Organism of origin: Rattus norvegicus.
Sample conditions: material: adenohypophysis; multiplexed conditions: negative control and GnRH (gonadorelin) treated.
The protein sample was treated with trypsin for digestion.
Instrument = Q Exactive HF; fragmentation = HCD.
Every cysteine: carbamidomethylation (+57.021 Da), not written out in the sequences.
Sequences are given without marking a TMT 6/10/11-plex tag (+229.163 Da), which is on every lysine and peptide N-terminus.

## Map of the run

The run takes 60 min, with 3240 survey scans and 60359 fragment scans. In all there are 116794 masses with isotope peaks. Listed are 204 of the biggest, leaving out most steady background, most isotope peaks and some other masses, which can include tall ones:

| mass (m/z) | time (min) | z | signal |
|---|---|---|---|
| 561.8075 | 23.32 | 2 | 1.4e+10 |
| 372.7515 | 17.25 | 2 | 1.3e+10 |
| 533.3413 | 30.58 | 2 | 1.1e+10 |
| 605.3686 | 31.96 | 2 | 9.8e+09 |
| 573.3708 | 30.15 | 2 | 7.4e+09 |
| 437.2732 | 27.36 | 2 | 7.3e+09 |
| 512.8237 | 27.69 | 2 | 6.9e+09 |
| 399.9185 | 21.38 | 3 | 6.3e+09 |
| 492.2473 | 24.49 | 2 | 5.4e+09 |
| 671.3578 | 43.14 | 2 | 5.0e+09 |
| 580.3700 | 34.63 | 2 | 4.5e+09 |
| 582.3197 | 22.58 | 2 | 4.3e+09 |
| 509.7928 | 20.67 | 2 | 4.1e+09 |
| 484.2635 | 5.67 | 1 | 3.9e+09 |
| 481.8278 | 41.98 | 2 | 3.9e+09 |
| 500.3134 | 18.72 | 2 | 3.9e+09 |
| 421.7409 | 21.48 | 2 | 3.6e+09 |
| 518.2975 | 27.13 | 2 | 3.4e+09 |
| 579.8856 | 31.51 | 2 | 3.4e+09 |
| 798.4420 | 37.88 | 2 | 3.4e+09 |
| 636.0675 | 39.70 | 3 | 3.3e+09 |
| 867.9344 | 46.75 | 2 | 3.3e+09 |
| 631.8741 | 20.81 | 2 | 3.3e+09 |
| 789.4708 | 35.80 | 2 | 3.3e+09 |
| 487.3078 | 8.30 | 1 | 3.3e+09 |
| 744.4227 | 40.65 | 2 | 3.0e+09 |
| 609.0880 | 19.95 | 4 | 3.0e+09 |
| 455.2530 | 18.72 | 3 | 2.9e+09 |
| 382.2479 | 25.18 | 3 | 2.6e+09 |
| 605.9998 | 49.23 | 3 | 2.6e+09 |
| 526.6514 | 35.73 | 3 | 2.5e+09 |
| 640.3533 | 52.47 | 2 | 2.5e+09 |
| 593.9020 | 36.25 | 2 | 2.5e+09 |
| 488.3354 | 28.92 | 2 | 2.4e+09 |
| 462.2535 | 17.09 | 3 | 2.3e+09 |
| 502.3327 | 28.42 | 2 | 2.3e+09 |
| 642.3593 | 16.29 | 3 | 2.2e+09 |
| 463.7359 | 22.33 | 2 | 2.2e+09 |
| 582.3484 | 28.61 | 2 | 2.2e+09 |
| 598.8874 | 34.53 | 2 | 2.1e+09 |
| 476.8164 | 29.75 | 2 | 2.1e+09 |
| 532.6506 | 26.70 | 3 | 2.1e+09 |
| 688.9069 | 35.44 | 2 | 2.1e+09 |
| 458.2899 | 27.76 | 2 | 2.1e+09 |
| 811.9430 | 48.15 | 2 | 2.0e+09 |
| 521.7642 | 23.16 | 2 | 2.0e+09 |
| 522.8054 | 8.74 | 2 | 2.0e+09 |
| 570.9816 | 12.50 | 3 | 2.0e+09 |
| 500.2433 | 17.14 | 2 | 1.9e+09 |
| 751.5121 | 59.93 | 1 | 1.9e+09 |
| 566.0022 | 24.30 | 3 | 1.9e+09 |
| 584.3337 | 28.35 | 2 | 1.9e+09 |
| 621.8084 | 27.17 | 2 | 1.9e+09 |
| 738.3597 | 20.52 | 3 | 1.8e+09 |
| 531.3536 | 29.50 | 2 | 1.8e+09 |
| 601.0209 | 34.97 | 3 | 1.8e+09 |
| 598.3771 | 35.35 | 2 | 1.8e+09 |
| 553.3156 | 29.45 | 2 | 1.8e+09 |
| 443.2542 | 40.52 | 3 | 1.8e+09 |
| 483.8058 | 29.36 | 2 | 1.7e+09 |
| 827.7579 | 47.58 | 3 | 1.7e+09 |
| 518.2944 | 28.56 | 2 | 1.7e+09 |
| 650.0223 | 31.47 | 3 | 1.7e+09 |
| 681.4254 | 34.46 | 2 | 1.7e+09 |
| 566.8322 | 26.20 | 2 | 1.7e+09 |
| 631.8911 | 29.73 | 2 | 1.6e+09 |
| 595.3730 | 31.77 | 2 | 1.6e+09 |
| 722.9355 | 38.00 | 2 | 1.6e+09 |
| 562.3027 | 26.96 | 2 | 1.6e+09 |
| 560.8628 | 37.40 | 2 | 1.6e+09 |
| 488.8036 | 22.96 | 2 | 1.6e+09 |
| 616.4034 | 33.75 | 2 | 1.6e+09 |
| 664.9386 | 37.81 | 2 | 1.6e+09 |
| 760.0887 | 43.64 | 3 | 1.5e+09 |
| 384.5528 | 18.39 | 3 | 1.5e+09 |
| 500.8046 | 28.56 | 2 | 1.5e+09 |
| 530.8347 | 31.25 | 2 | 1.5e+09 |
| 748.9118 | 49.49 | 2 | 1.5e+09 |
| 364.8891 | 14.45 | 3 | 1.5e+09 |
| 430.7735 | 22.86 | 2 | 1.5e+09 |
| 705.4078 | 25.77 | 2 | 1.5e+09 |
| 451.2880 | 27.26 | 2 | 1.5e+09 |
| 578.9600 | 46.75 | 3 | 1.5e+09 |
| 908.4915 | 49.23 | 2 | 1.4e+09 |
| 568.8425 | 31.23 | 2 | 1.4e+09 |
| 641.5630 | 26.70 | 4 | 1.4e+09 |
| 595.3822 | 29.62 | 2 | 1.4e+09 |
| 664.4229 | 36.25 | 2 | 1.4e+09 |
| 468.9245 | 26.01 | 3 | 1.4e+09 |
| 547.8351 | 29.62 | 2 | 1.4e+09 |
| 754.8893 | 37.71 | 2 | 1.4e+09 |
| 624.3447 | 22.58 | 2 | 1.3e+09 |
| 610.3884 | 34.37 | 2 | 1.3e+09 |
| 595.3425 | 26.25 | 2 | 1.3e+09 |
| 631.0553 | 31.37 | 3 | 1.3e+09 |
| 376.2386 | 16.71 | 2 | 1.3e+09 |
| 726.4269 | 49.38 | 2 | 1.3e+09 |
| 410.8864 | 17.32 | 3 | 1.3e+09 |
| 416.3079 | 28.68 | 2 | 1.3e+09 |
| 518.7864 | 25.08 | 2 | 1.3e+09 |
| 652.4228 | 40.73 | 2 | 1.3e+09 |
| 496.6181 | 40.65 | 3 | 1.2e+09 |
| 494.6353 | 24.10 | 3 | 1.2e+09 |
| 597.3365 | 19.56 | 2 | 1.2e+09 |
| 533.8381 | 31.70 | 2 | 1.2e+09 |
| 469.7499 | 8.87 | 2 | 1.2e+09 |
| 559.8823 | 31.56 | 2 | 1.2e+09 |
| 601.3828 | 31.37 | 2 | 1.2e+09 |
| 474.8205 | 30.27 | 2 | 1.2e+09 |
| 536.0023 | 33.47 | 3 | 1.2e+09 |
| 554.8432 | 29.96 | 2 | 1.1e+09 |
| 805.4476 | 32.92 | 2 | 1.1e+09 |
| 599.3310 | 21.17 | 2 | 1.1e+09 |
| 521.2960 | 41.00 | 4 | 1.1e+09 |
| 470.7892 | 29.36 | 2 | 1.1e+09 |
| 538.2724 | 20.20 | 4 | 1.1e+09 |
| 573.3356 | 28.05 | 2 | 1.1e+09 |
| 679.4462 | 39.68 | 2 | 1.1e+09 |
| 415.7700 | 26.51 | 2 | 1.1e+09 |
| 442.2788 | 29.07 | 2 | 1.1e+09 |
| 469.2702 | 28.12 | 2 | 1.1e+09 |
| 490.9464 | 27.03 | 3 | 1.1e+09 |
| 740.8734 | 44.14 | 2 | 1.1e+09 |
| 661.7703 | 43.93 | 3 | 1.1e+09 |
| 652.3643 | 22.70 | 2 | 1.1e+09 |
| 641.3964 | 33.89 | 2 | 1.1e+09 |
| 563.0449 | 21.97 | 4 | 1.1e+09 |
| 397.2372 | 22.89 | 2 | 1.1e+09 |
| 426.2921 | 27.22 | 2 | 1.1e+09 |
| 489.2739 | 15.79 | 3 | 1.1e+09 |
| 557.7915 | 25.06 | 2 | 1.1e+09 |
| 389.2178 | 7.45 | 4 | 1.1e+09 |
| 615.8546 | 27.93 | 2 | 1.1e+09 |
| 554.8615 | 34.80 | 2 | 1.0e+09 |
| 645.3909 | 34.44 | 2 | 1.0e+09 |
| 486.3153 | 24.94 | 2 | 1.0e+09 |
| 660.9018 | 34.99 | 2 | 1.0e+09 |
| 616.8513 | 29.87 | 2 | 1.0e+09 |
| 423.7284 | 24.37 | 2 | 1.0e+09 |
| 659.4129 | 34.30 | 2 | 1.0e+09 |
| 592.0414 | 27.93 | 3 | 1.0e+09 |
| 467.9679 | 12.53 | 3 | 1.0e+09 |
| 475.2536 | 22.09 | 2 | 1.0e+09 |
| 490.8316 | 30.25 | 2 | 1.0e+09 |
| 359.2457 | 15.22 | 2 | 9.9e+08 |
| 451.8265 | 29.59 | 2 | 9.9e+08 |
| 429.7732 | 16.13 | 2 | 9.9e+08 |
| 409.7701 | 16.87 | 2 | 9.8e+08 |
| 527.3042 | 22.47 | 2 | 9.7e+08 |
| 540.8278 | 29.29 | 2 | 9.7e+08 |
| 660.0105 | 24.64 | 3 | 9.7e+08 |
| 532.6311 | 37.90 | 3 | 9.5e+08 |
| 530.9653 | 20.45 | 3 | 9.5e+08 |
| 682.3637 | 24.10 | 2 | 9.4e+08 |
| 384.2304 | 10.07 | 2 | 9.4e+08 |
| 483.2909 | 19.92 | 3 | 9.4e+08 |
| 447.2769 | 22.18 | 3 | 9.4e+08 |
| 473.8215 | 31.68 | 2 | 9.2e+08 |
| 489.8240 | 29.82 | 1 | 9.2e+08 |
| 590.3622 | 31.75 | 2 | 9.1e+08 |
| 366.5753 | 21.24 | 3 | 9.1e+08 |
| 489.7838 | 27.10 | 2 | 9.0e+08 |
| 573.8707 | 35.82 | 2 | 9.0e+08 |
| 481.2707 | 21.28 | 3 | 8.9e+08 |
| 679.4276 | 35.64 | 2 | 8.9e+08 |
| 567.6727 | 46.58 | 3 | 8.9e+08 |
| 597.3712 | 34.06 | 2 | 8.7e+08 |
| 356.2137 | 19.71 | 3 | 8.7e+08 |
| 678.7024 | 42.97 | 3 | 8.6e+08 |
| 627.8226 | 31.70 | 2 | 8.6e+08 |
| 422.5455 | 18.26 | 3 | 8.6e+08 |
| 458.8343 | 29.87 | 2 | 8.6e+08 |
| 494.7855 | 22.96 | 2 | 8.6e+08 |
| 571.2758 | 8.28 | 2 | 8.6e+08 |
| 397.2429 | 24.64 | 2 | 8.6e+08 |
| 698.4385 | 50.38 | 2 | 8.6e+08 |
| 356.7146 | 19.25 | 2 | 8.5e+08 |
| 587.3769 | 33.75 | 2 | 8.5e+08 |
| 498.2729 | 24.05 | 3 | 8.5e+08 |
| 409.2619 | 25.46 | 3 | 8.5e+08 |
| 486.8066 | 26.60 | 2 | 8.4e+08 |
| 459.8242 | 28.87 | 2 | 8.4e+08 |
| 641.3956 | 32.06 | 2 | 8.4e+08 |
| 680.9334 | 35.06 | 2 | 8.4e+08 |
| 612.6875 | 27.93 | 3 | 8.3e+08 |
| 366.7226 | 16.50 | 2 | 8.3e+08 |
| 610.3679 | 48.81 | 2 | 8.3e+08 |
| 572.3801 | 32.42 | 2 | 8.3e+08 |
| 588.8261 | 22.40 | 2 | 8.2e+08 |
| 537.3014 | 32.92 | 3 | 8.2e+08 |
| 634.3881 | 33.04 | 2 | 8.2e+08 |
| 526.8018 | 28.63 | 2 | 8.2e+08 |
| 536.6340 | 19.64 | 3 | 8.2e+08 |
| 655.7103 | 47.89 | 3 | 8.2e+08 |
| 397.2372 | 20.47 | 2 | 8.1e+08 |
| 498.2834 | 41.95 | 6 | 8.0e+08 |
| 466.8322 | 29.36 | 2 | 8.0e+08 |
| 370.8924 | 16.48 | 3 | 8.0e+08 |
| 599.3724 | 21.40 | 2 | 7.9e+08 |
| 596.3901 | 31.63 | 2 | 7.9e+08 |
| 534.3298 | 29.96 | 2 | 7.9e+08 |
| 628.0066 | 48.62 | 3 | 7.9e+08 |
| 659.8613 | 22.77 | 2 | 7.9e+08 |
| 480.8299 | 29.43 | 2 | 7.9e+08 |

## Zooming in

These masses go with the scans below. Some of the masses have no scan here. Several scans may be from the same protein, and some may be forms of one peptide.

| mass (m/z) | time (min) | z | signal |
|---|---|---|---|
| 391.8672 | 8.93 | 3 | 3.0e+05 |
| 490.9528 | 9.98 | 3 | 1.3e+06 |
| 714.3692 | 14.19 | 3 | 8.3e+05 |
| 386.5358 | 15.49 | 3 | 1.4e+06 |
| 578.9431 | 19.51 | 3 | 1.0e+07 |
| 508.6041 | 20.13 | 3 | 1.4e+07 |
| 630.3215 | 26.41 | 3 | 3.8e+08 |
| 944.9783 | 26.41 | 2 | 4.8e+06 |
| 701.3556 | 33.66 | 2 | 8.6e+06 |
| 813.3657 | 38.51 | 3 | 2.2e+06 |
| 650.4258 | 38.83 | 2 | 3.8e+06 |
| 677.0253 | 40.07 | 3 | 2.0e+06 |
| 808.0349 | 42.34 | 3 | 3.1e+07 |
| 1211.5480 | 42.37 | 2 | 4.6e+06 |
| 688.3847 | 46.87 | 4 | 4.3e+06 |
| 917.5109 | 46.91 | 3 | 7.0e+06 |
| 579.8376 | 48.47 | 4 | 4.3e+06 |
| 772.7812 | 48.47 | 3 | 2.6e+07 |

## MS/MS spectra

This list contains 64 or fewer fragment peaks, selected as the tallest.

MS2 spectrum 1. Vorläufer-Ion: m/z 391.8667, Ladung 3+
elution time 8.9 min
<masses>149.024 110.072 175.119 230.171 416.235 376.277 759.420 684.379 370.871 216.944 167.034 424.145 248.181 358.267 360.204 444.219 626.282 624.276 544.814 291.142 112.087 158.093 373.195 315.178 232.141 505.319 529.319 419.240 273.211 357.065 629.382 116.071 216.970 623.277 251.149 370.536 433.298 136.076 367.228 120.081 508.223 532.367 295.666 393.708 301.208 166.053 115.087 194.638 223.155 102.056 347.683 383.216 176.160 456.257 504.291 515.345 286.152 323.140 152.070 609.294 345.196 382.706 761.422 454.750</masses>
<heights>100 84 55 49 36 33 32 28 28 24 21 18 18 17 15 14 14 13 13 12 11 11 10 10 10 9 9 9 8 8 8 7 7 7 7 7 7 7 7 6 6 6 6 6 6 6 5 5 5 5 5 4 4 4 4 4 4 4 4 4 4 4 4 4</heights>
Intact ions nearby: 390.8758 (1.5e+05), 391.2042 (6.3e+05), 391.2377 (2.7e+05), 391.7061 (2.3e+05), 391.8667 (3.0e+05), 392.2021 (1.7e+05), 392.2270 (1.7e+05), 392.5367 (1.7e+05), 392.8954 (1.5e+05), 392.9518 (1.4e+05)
Suggested sequence: ADIHEM[+15.9949]GR
Conf.: highly likely
Protein: Protein phosphatase 2, regulatory subunit B'', alpha (Ppp2r3a, A0A0G2K6D1)
Ions assigned:
110.072	imm H
175.119	y1+
230.171	cleaved tag
416.235	b2+
444.219	y4-CH4SO+
291.142	y5-CH4SO++
112.087	imm R-NH3
158.093	y1-NH3+
315.178	y3-CH4SO+
232.141	y2+
529.319	b3+
273.211	a1+
370.536	parent-CH4SO+++
508.223	y4+
301.208	b1+
102.056	imm E
323.140	y5++

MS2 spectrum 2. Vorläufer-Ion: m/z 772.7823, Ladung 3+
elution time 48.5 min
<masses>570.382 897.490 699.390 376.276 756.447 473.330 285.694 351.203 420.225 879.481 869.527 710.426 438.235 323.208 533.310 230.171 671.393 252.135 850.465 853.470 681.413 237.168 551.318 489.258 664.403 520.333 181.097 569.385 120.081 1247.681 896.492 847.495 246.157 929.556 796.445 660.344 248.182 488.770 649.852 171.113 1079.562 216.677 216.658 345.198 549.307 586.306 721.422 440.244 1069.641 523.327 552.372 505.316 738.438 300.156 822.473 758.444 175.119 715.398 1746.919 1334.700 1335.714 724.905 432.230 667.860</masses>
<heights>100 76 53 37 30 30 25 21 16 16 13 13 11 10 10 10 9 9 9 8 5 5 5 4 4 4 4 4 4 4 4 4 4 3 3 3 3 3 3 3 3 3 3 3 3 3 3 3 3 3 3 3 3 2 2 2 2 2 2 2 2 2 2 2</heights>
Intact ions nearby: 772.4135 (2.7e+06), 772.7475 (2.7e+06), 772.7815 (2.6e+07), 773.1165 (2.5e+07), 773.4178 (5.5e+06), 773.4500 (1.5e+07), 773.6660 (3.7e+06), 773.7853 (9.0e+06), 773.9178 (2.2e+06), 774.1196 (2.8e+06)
Suggested sequence: DSGPLPTPPGVSLLGEPPK
Conf.: almost certain
Protein: Ribonucleoprotein PTB-binding 1 (Raver1, Q5XI28)
Ions assigned:
570.382	y3+
897.490	b7+
699.390	b5+
376.276	y1+
756.447	y5+
473.330	y2+
285.694	y3++
351.203	int(PPGV)
879.481	b7-H2O+
869.527	y6+
710.426	y12++
438.235	int(PPGVS)
230.171	cleaved tag
671.393	a5+
252.135	int(PPG)
681.413	y4-H2O+
237.168	y2++
551.318	int(PPGVSL)
1247.681	b11+
796.445	b6+
171.113	int(LG)
345.198	b1+
549.307	int(PTPPGV)
586.306	b4+
1069.641	y8+
552.372	y3-H2O+
738.438	y5-H2O+
300.156	int(LGE)
432.230	b2+

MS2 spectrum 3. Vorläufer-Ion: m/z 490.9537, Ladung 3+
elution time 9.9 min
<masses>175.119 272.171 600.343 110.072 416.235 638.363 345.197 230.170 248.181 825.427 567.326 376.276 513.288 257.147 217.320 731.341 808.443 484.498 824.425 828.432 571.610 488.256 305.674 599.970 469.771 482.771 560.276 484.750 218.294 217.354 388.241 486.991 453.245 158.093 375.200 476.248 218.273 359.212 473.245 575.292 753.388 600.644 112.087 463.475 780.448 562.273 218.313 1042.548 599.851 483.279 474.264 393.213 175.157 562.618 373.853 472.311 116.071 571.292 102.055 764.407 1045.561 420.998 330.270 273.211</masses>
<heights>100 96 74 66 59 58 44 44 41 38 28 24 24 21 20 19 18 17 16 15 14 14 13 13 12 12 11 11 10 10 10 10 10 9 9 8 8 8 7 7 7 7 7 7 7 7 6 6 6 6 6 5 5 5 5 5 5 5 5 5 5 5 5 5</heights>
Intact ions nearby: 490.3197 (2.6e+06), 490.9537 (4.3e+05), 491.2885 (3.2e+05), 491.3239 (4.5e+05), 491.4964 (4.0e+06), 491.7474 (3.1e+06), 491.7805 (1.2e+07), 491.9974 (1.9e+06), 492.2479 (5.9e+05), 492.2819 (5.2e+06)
Suggested sequence: unassigned

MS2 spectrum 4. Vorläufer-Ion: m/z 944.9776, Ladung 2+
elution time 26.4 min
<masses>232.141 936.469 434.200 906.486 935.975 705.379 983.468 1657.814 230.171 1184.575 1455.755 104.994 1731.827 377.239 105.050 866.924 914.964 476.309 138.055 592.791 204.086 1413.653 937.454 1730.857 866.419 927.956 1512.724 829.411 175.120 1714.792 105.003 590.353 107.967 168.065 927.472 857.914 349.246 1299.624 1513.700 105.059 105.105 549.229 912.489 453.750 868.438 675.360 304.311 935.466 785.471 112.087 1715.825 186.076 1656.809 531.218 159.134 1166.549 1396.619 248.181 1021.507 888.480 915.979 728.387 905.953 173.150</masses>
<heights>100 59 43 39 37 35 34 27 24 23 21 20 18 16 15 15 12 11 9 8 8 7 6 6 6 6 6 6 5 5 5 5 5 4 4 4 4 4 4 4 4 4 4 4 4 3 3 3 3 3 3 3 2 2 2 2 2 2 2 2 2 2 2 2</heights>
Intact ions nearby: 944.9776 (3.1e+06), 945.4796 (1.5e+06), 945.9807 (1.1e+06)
Suggested sequence: FVNDYDKDSDGR
Conf.: almost certain
Protein: Reticulocalbin-2 (Rcn2, Q62703)
Ions assigned:
232.141	y2+
936.469	parent-NH3++
434.200	y4+
906.486	y6+
935.975	parent-H2O++
705.379	b4+
983.468	b6+
1657.814	b10+
230.171	cleaved tag
1184.575	y8+
1455.755	b8+
377.239	b1+
476.309	b2+
592.791	y8++
1413.653	y10+
1512.724	y11+
829.411	b10++
175.120	y1+
590.353	b3+
857.914	b11++
349.246	a1+
549.229	y5+
453.750	y6++
868.438	b5+
112.087	imm R-NH3
531.218	y5-H2O+
1396.619	y10-NH3+
1021.507	y7+
888.480	y6-H2O+
728.387	b8++

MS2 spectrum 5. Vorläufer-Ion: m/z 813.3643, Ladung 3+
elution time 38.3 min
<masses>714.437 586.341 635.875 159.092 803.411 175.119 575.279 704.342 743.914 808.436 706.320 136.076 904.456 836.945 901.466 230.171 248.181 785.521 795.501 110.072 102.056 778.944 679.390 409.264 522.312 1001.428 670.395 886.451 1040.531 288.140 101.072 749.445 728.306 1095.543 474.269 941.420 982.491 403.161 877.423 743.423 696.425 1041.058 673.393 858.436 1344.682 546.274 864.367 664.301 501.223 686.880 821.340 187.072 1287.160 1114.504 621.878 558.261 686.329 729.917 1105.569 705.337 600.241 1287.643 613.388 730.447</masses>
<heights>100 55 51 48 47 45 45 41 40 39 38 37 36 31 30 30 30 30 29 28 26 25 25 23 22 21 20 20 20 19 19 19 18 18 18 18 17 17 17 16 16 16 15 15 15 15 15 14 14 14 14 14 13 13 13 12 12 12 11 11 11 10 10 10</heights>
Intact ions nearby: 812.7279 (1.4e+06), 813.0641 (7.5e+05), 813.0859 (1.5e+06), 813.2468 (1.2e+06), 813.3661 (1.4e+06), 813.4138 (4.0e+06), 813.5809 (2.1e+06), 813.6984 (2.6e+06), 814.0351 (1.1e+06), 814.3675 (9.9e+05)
Suggested sequence: NSDGTVTWDEYNVQM[+15.9949]YDR
Conf.: highly likely
Protein: Reticulocalbin-2 (Rcn2, Q62703)
Ions assigned:
159.092	imm W
803.411	b6+
175.119	y1+
704.342	b5+
136.076	imm Y
904.456	b7+
230.171	cleaved tag
102.056	imm E
886.451	b7-H2O+
101.072	imm Q
728.306	y5+
941.420	y7+
403.161	int(TWD)
877.423	y7-CH4SO+
546.274	b3+
686.329	b5-H2O+
600.241	y4+

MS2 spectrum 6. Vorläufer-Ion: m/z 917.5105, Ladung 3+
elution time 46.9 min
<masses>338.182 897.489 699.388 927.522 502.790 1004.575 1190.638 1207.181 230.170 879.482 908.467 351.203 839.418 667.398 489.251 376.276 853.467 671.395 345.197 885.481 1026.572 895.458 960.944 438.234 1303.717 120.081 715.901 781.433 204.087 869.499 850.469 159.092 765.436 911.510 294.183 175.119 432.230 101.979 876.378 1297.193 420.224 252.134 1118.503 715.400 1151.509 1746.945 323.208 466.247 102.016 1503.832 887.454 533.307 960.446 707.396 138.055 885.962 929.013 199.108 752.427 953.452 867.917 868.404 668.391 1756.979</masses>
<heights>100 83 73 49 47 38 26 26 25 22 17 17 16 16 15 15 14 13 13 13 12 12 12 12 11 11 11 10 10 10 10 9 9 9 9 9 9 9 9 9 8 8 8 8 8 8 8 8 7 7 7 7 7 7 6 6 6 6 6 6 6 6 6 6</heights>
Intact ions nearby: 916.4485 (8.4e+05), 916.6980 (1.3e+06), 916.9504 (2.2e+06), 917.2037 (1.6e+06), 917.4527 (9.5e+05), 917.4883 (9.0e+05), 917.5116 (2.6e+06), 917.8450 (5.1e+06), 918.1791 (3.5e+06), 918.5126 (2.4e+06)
Compared with scan 2, this peptide measures about 434.18 Da heavier. The peaks in common include that scan's b1+, b2+, b5+ and b7+. Moved by the same mass, divided by the ion's charge: that scan's y3+ to 1004.575 (y6+ here), y3++ to 502.790 (y6++ here), y5+ to 1190.638 (y8+ here), y6+ to 1303.717 (y9+ here), y8+ to 1503.832 (y11+ here).
Suggested sequence: DSGPLPTPPGVSLLGEPPKDYR
Conf.: almost certain
Protein: Ribonucleoprotein PTB-binding 1 (Raver1, Q5XI28)
Ions assigned:
338.182	y2+
897.489	b7+
699.388	b5+
927.522	y15++
502.790	y6++
1004.575	y6+
1190.638	y8+
1207.181	b20++
230.170	cleaved tag
879.482	b7-H2O+
351.203	int(PPGV)
667.398	int(PPKD)
489.251	b3+
671.395	a5+
345.197	b1+
1026.572	y17++
438.234	int(PPGVS)
1303.717	y9+
869.499	a7+
911.510	parent-H2O+++
175.119	y1+
432.230	b2+
252.134	int(PPG)
1746.945	b16+
1503.832	y11+
199.108	int(PT)
752.427	y11++
1756.979	y14+

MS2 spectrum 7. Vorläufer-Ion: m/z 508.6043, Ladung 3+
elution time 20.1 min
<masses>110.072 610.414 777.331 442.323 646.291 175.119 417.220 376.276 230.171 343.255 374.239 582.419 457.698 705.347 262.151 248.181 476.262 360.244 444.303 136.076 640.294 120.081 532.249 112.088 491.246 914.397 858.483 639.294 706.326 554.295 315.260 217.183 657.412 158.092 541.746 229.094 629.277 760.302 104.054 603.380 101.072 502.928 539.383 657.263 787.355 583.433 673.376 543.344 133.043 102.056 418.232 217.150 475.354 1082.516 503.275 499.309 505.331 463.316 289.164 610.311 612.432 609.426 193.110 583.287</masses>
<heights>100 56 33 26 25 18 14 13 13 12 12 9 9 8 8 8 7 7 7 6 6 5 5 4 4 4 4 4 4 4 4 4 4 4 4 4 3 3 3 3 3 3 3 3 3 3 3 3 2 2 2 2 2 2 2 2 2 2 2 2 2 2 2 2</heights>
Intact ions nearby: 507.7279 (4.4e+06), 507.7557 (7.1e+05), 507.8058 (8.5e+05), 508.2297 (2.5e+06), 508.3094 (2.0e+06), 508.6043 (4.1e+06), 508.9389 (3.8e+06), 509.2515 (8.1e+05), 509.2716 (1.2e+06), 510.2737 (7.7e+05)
Suggested sequence: IVPAHMNDQNR
Conf.: almost certain
Protein: Mannosyltransferase (Alg9, A0ABK0LJG1)
Ions assigned:
110.072	imm H
610.414	b4+
777.331	y6+
442.323	b2+
646.291	y5+
175.119	y1+
417.220	y3+
230.171	cleaved tag
343.255	b1+
374.239	b5++
582.419	a4+
457.698	y7++
532.249	y4+
112.088	imm R-NH3
914.397	y7+
554.295	b8++
315.260	a1+
158.092	y1-NH3+
541.746	y9++
760.302	y6-NH3+
104.054	imm M
101.072	imm Q
502.928	parent-NH3+++
289.164	y2+

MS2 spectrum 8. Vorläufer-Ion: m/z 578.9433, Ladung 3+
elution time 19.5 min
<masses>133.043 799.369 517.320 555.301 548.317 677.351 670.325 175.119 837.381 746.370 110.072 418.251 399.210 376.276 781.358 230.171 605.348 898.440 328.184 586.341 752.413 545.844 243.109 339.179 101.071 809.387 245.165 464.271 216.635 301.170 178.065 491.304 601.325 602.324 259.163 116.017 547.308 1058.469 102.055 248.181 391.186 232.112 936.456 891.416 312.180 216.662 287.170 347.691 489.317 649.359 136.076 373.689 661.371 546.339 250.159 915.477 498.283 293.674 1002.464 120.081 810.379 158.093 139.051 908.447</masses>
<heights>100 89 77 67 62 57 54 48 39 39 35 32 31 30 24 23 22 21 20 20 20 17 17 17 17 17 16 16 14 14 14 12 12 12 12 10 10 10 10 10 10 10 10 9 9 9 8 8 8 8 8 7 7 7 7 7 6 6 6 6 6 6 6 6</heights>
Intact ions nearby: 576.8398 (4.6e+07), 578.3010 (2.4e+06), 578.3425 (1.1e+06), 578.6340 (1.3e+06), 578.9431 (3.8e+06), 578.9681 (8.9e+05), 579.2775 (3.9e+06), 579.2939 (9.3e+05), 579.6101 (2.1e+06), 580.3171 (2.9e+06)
Suggested sequence: TSVCCVEDGVSHR
Conf.: almost certain
Protein: Actin related protein 8 (Actr8, A0ABK0LPE7)
Ions assigned:
133.043	imm C(cam)
799.369	y7+
517.320	b3+
555.301	y5+
677.351	b4+
670.325	y6+
175.119	y1+
837.381	b5+
110.072	imm H
418.251	b2+
399.210	y3+
781.358	y7-H2O+
230.171	cleaved tag
898.440	y8+
809.387	a5+
1058.469	y9+
102.055	imm E
391.186	y7-H2O++
936.456	b6+
312.180	y2+
649.359	a4+
498.283	y4+
158.093	y1-NH3+

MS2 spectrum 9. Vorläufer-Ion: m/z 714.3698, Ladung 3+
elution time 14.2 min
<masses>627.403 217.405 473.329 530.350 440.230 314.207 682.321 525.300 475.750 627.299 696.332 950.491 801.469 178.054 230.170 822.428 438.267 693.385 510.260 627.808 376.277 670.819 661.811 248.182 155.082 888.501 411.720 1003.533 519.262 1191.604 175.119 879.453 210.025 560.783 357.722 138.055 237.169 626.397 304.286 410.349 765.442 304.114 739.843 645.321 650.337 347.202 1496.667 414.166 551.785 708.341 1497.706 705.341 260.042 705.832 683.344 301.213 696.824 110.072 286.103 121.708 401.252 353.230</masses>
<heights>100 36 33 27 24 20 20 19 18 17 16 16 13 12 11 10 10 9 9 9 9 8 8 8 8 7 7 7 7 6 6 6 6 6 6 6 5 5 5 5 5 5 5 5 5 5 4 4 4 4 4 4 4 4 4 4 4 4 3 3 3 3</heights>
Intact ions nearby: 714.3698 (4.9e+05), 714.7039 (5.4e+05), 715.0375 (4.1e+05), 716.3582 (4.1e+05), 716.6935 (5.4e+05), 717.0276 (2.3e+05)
Suggested sequence: AHSPAEGASTDSSSPGPK
Conf.: almost certain
Protein: Folliculin (Flcn, Q76JQ2)
Ions assigned:
627.403	y4+
473.329	y2+
530.350	y3+
440.230	b7++
314.207	y4++
525.300	b3+
475.750	b8++
627.299	b11++
950.491	b8+
801.469	y6+
230.170	cleaved tag
822.428	b6+
438.267	b2+
693.385	b5+
510.260	b9-H2O++
376.277	y1+
670.819	b12++
661.811	b12-H2O++
155.082	int(PG)
888.501	y7+
411.720	b6++
1003.533	y8+
519.262	b9++
1191.604	y10+
879.453	b7+
560.783	b10-H2O++
357.722	y5++
237.169	y2++
304.114	int(STD)
347.202	b5++
110.072	imm H
286.103	int(STD-H2O)

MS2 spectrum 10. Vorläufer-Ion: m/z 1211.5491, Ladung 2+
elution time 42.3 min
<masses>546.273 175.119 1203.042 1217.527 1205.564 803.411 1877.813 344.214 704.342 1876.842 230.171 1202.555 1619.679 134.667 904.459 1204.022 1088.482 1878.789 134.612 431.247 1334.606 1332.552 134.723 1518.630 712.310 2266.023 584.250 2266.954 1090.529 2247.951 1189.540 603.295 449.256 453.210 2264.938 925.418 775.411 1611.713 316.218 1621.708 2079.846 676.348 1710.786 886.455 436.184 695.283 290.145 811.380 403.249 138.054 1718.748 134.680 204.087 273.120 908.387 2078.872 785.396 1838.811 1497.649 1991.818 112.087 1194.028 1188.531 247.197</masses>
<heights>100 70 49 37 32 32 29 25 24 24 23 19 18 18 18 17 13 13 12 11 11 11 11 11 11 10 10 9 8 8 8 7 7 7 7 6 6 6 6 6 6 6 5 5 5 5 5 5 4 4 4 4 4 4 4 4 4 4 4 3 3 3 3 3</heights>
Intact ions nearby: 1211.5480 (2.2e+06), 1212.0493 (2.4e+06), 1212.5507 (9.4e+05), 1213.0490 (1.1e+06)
Against scan 5, this peptide measures about 15.99 Da lighter. Shared peaks include scan 5's b3+, b5+, b6+, b7+ and y1+. Shifted by that mass: scan 5's y4+ to 584.250, y5+ to 712.310, y7+ to 925.418.
Suggested sequence: NSDGTVTWDEYNVQMYDR
Conf.: almost certain
Protein: Reticulocalbin-2 (Rcn2, Q62703)
Ions assigned:
546.273	b3+
175.119	y1+
1203.042	parent-NH3++
1217.527	y9+
1205.564	b9+
803.411	b6+
344.214	b1+
704.342	b5+
230.171	cleaved tag
1619.679	y12+
904.459	b7+
1088.482	y8+
431.247	b2+
1334.606	b10+
1332.552	y10+
1518.630	y11+
712.310	y5+
584.250	y4+
1090.529	b8+
603.295	b4+
453.210	y3+
925.418	y7+
775.411	a6+
1611.713	b12+
316.218	a1+
676.348	a5+
1710.786	b13+
886.455	b7-H2O+
436.184	y3-NH3+
695.283	y5-NH3+
290.145	y2+
811.380	y6+
403.249	a2+
1718.748	y13+
273.120	y2-NH3+
908.387	y7-NH3+
2078.872	y17+
785.396	b6-H2O+
112.087	imm R-NH3
1188.531	b9-NH3+

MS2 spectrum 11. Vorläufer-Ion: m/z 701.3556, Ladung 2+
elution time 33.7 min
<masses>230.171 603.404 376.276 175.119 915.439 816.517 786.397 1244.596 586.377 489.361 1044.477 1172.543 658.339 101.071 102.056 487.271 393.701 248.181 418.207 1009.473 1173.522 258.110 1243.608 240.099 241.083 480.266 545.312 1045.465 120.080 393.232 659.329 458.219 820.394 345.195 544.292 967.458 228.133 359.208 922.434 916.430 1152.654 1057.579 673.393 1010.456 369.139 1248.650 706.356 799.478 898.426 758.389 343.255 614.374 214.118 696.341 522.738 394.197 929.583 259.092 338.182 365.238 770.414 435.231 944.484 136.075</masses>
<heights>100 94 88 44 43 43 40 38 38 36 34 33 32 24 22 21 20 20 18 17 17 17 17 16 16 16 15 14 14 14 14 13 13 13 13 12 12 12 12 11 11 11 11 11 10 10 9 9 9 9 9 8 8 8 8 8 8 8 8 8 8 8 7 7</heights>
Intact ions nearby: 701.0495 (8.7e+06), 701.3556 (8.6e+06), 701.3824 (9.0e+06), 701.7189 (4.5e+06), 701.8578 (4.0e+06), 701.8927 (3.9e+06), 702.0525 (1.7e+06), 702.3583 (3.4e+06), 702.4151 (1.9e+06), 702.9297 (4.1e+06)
Suggested sequence: YSPENFPYR
Conf.: almost certain
Protein: Tubulin-specific chaperone cofactor E-like protein (Tbcel, Q5PQJ7)
Ions assigned:
230.171	cleaved tag
175.119	y1+
102.056	imm E
418.207	y3-NH3+
1009.473	y8+
480.266	b2+
120.080	imm F
393.232	b1+
820.394	b5+
967.458	b6+
922.434	y7+
706.356	b4+
696.341	y5+
338.182	y2+
365.238	a1+
435.231	y3+
136.075	imm Y

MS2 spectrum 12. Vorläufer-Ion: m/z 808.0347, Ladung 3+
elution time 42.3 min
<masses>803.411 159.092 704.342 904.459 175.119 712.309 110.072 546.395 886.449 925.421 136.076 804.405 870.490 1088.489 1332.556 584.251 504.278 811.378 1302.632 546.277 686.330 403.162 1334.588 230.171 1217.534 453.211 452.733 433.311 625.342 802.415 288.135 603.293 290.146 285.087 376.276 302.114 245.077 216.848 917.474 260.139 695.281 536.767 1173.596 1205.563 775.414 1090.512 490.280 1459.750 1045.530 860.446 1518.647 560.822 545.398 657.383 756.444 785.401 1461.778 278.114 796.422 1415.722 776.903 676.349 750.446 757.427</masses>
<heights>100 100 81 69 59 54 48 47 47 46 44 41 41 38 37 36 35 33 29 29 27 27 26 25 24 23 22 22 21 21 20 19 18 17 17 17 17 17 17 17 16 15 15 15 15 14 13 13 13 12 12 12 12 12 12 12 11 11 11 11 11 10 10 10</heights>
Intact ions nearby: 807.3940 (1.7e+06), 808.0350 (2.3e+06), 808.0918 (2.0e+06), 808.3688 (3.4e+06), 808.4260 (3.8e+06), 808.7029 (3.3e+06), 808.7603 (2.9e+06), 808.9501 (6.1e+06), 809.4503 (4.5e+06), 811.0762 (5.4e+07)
Same neutral mass as scan 10, at another charge and at about the same time. Shared peaks include scan 10's y4+, y5+, y6+, y7+, y8+, y9+, y10+ and y11+.
Suggested sequence: NSDGTVTWDEYNVQMYDR
Conf.: almost certain
Protein: Reticulocalbin-2 (Rcn2, Q62703)
Ions assigned:
803.411	b6+
159.092	imm W
704.342	b5+
904.459	b7+
175.119	y1+
712.309	y5+
886.449	b7-H2O+
925.421	y7+
136.076	imm Y
1088.489	y8+
1332.556	y10+
584.251	y4+
811.378	y6+
546.277	b3+
686.330	b5-H2O+
403.162	int(TWD)
230.171	cleaved tag
1217.534	y9+
453.211	y3+
288.135	int(TW)
603.293	b4+
290.146	y2+
302.114	int(WD)
245.077	int(DE)
260.139	int(TW-CO)
695.281	y5-NH3+
1205.563	b9+
775.414	a6+
1518.647	y11+
785.401	b6-H2O+
278.114	int(YN)
676.349	a5+
Further peaks fit a co-eluting peptide: QVAEVNHLEQQLEEANSVR, charge 3, m/z 808.09; its peaks: b4+ 657.383, b5+ 756.444, b6+ 870.490, y8+ 917.474, y9+ 1045.530, y10+ 1173.596, y11+ 1302.632, y12+ 1415.722

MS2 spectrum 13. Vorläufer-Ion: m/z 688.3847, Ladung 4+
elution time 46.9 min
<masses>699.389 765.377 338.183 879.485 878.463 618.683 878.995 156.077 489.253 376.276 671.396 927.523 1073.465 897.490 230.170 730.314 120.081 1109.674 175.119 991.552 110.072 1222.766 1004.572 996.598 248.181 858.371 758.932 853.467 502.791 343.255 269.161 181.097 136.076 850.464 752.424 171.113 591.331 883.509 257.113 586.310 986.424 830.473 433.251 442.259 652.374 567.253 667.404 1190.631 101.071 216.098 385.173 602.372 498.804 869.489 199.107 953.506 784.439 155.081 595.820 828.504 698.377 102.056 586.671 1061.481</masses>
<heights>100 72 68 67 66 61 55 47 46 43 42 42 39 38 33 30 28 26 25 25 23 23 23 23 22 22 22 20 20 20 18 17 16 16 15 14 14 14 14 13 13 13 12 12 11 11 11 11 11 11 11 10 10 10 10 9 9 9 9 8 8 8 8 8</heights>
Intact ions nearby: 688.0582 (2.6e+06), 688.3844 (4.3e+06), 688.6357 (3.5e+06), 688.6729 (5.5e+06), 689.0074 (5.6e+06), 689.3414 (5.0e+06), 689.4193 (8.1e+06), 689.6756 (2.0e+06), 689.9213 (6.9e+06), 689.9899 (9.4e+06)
Same neutral mass as scan 6, in a different charge state and at about the same time. Recurring here: scan 6's b7+, y1+, y2+, y6+, y6++, y8+, y11++ and y15++.
Suggested sequence: DSGPLPTPPGVSLLGEPPKDYR
Conf.: almost certain
Protein: Ribonucleoprotein PTB-binding 1 (Raver1, Q5XI28)
Ions assigned:
699.389	b5+
338.183	y2+
879.485	b7-H2O+
618.683	y15+++
878.995	y14++
489.253	b3+
671.396	a5+
927.523	y15++
897.490	b7+
230.170	cleaved tag
175.119	y1+
1004.572	y6+
502.791	y6++
181.097	int(PT-H2O)
136.076	imm Y
752.424	y11++
171.113	int(LG)
586.310	b4+
830.473	y13++
1190.631	y8+
869.489	a7+
199.107	int(PT)
155.081	int(GP)
595.820	y8++
102.056	imm E
Further peaks fit a co-eluting peptide: YWGEIISQQYNYDR, charge 3, m/z 688.67; its peaks: y4+ 567.253, y5+ 730.314, b4+ 765.377, y6+ 858.371, b5+ 878.463, b6+ 991.552, y8+ 1073.465

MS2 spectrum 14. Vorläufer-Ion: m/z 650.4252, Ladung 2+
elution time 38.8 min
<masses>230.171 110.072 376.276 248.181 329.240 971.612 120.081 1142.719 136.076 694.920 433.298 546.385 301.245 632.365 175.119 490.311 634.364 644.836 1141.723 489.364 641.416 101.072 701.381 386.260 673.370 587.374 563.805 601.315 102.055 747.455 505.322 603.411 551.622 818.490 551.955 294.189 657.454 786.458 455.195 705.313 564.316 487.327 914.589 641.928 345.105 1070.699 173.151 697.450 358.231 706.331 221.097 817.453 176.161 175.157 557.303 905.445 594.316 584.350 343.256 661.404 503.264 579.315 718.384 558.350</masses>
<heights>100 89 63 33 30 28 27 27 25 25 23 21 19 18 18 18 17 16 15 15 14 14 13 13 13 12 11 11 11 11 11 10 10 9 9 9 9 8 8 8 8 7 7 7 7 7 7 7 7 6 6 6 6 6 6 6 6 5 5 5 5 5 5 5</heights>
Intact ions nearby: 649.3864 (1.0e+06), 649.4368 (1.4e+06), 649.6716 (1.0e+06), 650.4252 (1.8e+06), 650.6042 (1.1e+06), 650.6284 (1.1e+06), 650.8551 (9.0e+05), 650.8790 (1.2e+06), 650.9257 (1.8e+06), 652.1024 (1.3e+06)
Suggested sequence: VGPTILNK
Conf.: almost certain
Protein: Folliculin (Flcn, Q76JQ2)
Ions assigned:
230.171	cleaved tag
376.276	y1+
329.240	b1+
971.612	y7+
301.245	a1+
641.416	parent-H2O++
386.260	b2+
603.411	y3+
914.589	y6+
697.450	b5+

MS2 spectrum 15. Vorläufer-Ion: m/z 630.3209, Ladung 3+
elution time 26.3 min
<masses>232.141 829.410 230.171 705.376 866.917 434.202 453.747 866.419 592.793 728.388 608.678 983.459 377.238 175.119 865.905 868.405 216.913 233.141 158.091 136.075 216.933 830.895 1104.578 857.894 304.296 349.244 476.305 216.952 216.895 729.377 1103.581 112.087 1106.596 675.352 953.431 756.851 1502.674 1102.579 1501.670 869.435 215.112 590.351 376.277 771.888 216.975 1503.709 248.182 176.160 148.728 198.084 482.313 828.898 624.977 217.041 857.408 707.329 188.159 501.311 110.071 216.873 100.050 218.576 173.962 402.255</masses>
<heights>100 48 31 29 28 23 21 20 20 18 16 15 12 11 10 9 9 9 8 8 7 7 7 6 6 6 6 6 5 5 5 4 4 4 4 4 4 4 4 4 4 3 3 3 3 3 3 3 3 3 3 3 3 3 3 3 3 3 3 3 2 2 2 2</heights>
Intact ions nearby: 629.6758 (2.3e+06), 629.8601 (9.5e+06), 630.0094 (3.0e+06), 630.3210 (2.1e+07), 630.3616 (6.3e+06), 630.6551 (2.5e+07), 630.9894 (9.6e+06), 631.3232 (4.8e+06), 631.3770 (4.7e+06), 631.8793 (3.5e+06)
Same neutral mass as scan 4, in a different charge state and at about the same time. Shared peaks include scan 4's b6+, b8++, b10++, y1+, y2+, y4+, y6++ and y8++.
Suggested sequence: FVNDYDKDSDGR
Conf.: almost certain
Protein: Reticulocalbin-2 (Rcn2, Q62703)
Ions assigned:
232.141	y2+
829.410	b10++
230.171	cleaved tag
705.376	b4+
434.202	y4+
453.747	y6++
592.793	y8++
728.388	b8++
983.459	b6+
377.238	b1+
175.119	y1+
158.091	y1-NH3+
136.075	imm Y
349.244	a1+
476.305	b2+
112.087	imm R-NH3
675.352	int(DKDS)
756.851	y11++
215.112	y2-NH3+
590.351	b3+
771.888	b9++
707.329	y10++

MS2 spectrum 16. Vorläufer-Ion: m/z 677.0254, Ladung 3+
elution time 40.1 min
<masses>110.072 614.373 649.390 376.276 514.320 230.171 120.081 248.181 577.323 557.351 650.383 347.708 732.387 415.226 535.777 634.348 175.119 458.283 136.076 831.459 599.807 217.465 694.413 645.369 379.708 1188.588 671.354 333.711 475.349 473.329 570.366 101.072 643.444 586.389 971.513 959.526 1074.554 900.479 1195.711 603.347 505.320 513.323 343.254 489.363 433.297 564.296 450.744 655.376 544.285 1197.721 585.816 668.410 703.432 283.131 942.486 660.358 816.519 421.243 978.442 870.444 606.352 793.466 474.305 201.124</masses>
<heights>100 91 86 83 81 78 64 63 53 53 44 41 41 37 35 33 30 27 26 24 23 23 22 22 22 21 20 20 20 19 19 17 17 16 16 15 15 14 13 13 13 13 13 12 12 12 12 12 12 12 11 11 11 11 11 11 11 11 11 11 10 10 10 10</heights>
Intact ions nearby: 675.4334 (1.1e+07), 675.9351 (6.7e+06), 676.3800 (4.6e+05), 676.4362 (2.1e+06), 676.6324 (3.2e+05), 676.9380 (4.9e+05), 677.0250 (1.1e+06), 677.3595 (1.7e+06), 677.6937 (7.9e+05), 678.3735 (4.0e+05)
Suggested sequence: VEVHFNDQVEEVSIR
Conf.: almost certain
Protein: Tubulin-specific chaperone cofactor E-like protein (Tbcel, Q5PQJ7)
Ions assigned:
110.072	imm H
230.171	cleaved tag
120.081	imm F
557.351	b3+
347.708	b4++
732.387	y6+
535.777	b7++
175.119	y1+
458.283	b2+
831.459	y7+
599.807	b8++
694.413	b4+
1188.588	y10+
671.354	parent-NH3+++
101.072	imm Q
959.526	y8+
1074.554	y9+
603.347	y5+
942.486	y8-NH3+
421.243	b5++
474.305	y4+

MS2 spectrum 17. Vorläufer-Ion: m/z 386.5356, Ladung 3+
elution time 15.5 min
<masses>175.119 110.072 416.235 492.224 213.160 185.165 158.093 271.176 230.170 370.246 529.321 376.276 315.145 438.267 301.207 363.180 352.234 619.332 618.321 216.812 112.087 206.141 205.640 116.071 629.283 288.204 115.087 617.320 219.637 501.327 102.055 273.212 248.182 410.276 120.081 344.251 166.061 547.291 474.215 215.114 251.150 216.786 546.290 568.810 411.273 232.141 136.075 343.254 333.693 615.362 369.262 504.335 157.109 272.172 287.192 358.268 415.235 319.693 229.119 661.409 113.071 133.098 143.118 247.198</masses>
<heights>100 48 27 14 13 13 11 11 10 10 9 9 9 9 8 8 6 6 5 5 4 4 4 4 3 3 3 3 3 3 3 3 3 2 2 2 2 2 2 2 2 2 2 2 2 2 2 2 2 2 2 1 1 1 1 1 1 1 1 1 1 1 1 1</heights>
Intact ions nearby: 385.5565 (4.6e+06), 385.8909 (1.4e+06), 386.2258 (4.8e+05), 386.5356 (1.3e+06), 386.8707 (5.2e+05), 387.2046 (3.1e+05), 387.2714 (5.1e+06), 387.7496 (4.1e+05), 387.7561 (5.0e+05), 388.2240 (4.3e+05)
Compared with scan 1, this peptide measures about 15.99 Da lighter. The peaks in common include scan 1's b1+, b2+, b3+, y1+ and y2+. Shifted by that mass, divided by the ion's charge: scan 1's y4+ to 492.224, y5++ to 315.145.
Suggested sequence: ADIHEMGR
Conf.: almost certain
Protein: Protein phosphatase 2, regulatory subunit B'', alpha (Ppp2r3a, A0A0G2K6D1)
Ions assigned:
175.119	y1+
110.072	imm H
416.235	b2+
492.224	y4+
158.093	y1-NH3+
230.170	cleaved tag
529.321	b3+
315.145	y5++
301.207	b1+
363.180	y3+
112.087	imm R-NH3
629.283	y5+
501.327	a3+
102.055	imm E
273.212	a1+
474.215	y4-H2O+
215.114	y2-NH3+
251.150	int(IH)
232.141	y2+
333.693	b4++
157.109	y1-H2O+
229.119	int(DI)

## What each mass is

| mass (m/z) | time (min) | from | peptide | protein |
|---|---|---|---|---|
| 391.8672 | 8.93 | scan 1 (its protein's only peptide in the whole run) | ADIHEM[+15.9949]GR | Ppp2r3a (rests on one peptide) |
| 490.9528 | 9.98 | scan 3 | no label | - |
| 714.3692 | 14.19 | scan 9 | AHSPAEGASTDSSSPGPK | Flcn |
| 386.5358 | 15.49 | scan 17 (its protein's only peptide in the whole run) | ADIHEMGR | Ppp2r3a (rests on one peptide) |
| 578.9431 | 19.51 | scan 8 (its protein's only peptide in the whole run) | TSVCCVEDGVSHR | Actr8 (rests on one peptide) |
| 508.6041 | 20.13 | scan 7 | IVPAHMNDQNR | Alg9 |
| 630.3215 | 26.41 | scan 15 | FVNDYDKDSDGR | Rcn2 |
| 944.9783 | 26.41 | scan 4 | FVNDYDKDSDGR | Rcn2 |
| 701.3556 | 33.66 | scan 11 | YSPENFPYR | Tbcel |
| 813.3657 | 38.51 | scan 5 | NSDGTVTWDEYNVQM[+15.9949]YDR | Rcn2 |
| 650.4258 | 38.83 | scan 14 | VGPTILNK | Flcn |
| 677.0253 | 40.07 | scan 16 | VEVHFNDQVEEVSIR | Tbcel |
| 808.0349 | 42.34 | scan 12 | NSDGTVTWDEYNVQMYDR | Rcn2 |
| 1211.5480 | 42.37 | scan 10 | NSDGTVTWDEYNVQMYDR | Rcn2 |
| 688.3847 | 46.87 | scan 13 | DSGPLPTPPGVSLLGEPPKDYR | Raver1 |
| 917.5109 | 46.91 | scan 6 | DSGPLPTPPGVSLLGEPPKDYR | Raver1 |
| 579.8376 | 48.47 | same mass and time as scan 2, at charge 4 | DSGPLPTPPGVSLLGEPPK | Raver1 |
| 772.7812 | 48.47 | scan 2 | DSGPLPTPPGVSLLGEPPK | Raver1 |

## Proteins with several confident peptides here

- Scans 2, 6 and 13: 2 peptides of Ribonucleoprotein PTB-binding 1 (Raver1, Q5XI28). These scans cover residues 488-509 of its 748 residues.
- Scans 4, 5, 10, 12 and 15: 2 peptides of Reticulocalbin-2 (Rcn2, Q62703). These scans cover residues 115-132 and 238-249 of its 320 residues.
- Scans 9 and 14: 2 peptides of Folliculin (Flcn, Q76JQ2). These scans cover residues 60-77 and 478-485 of its 579 residues.
- Scans 11 and 16: 2 peptides of Tubulin-specific chaperone cofactor E-like protein (Tbcel, Q5PQJ7). These scans cover residues 17-25 and 346-360 of its 424 residues.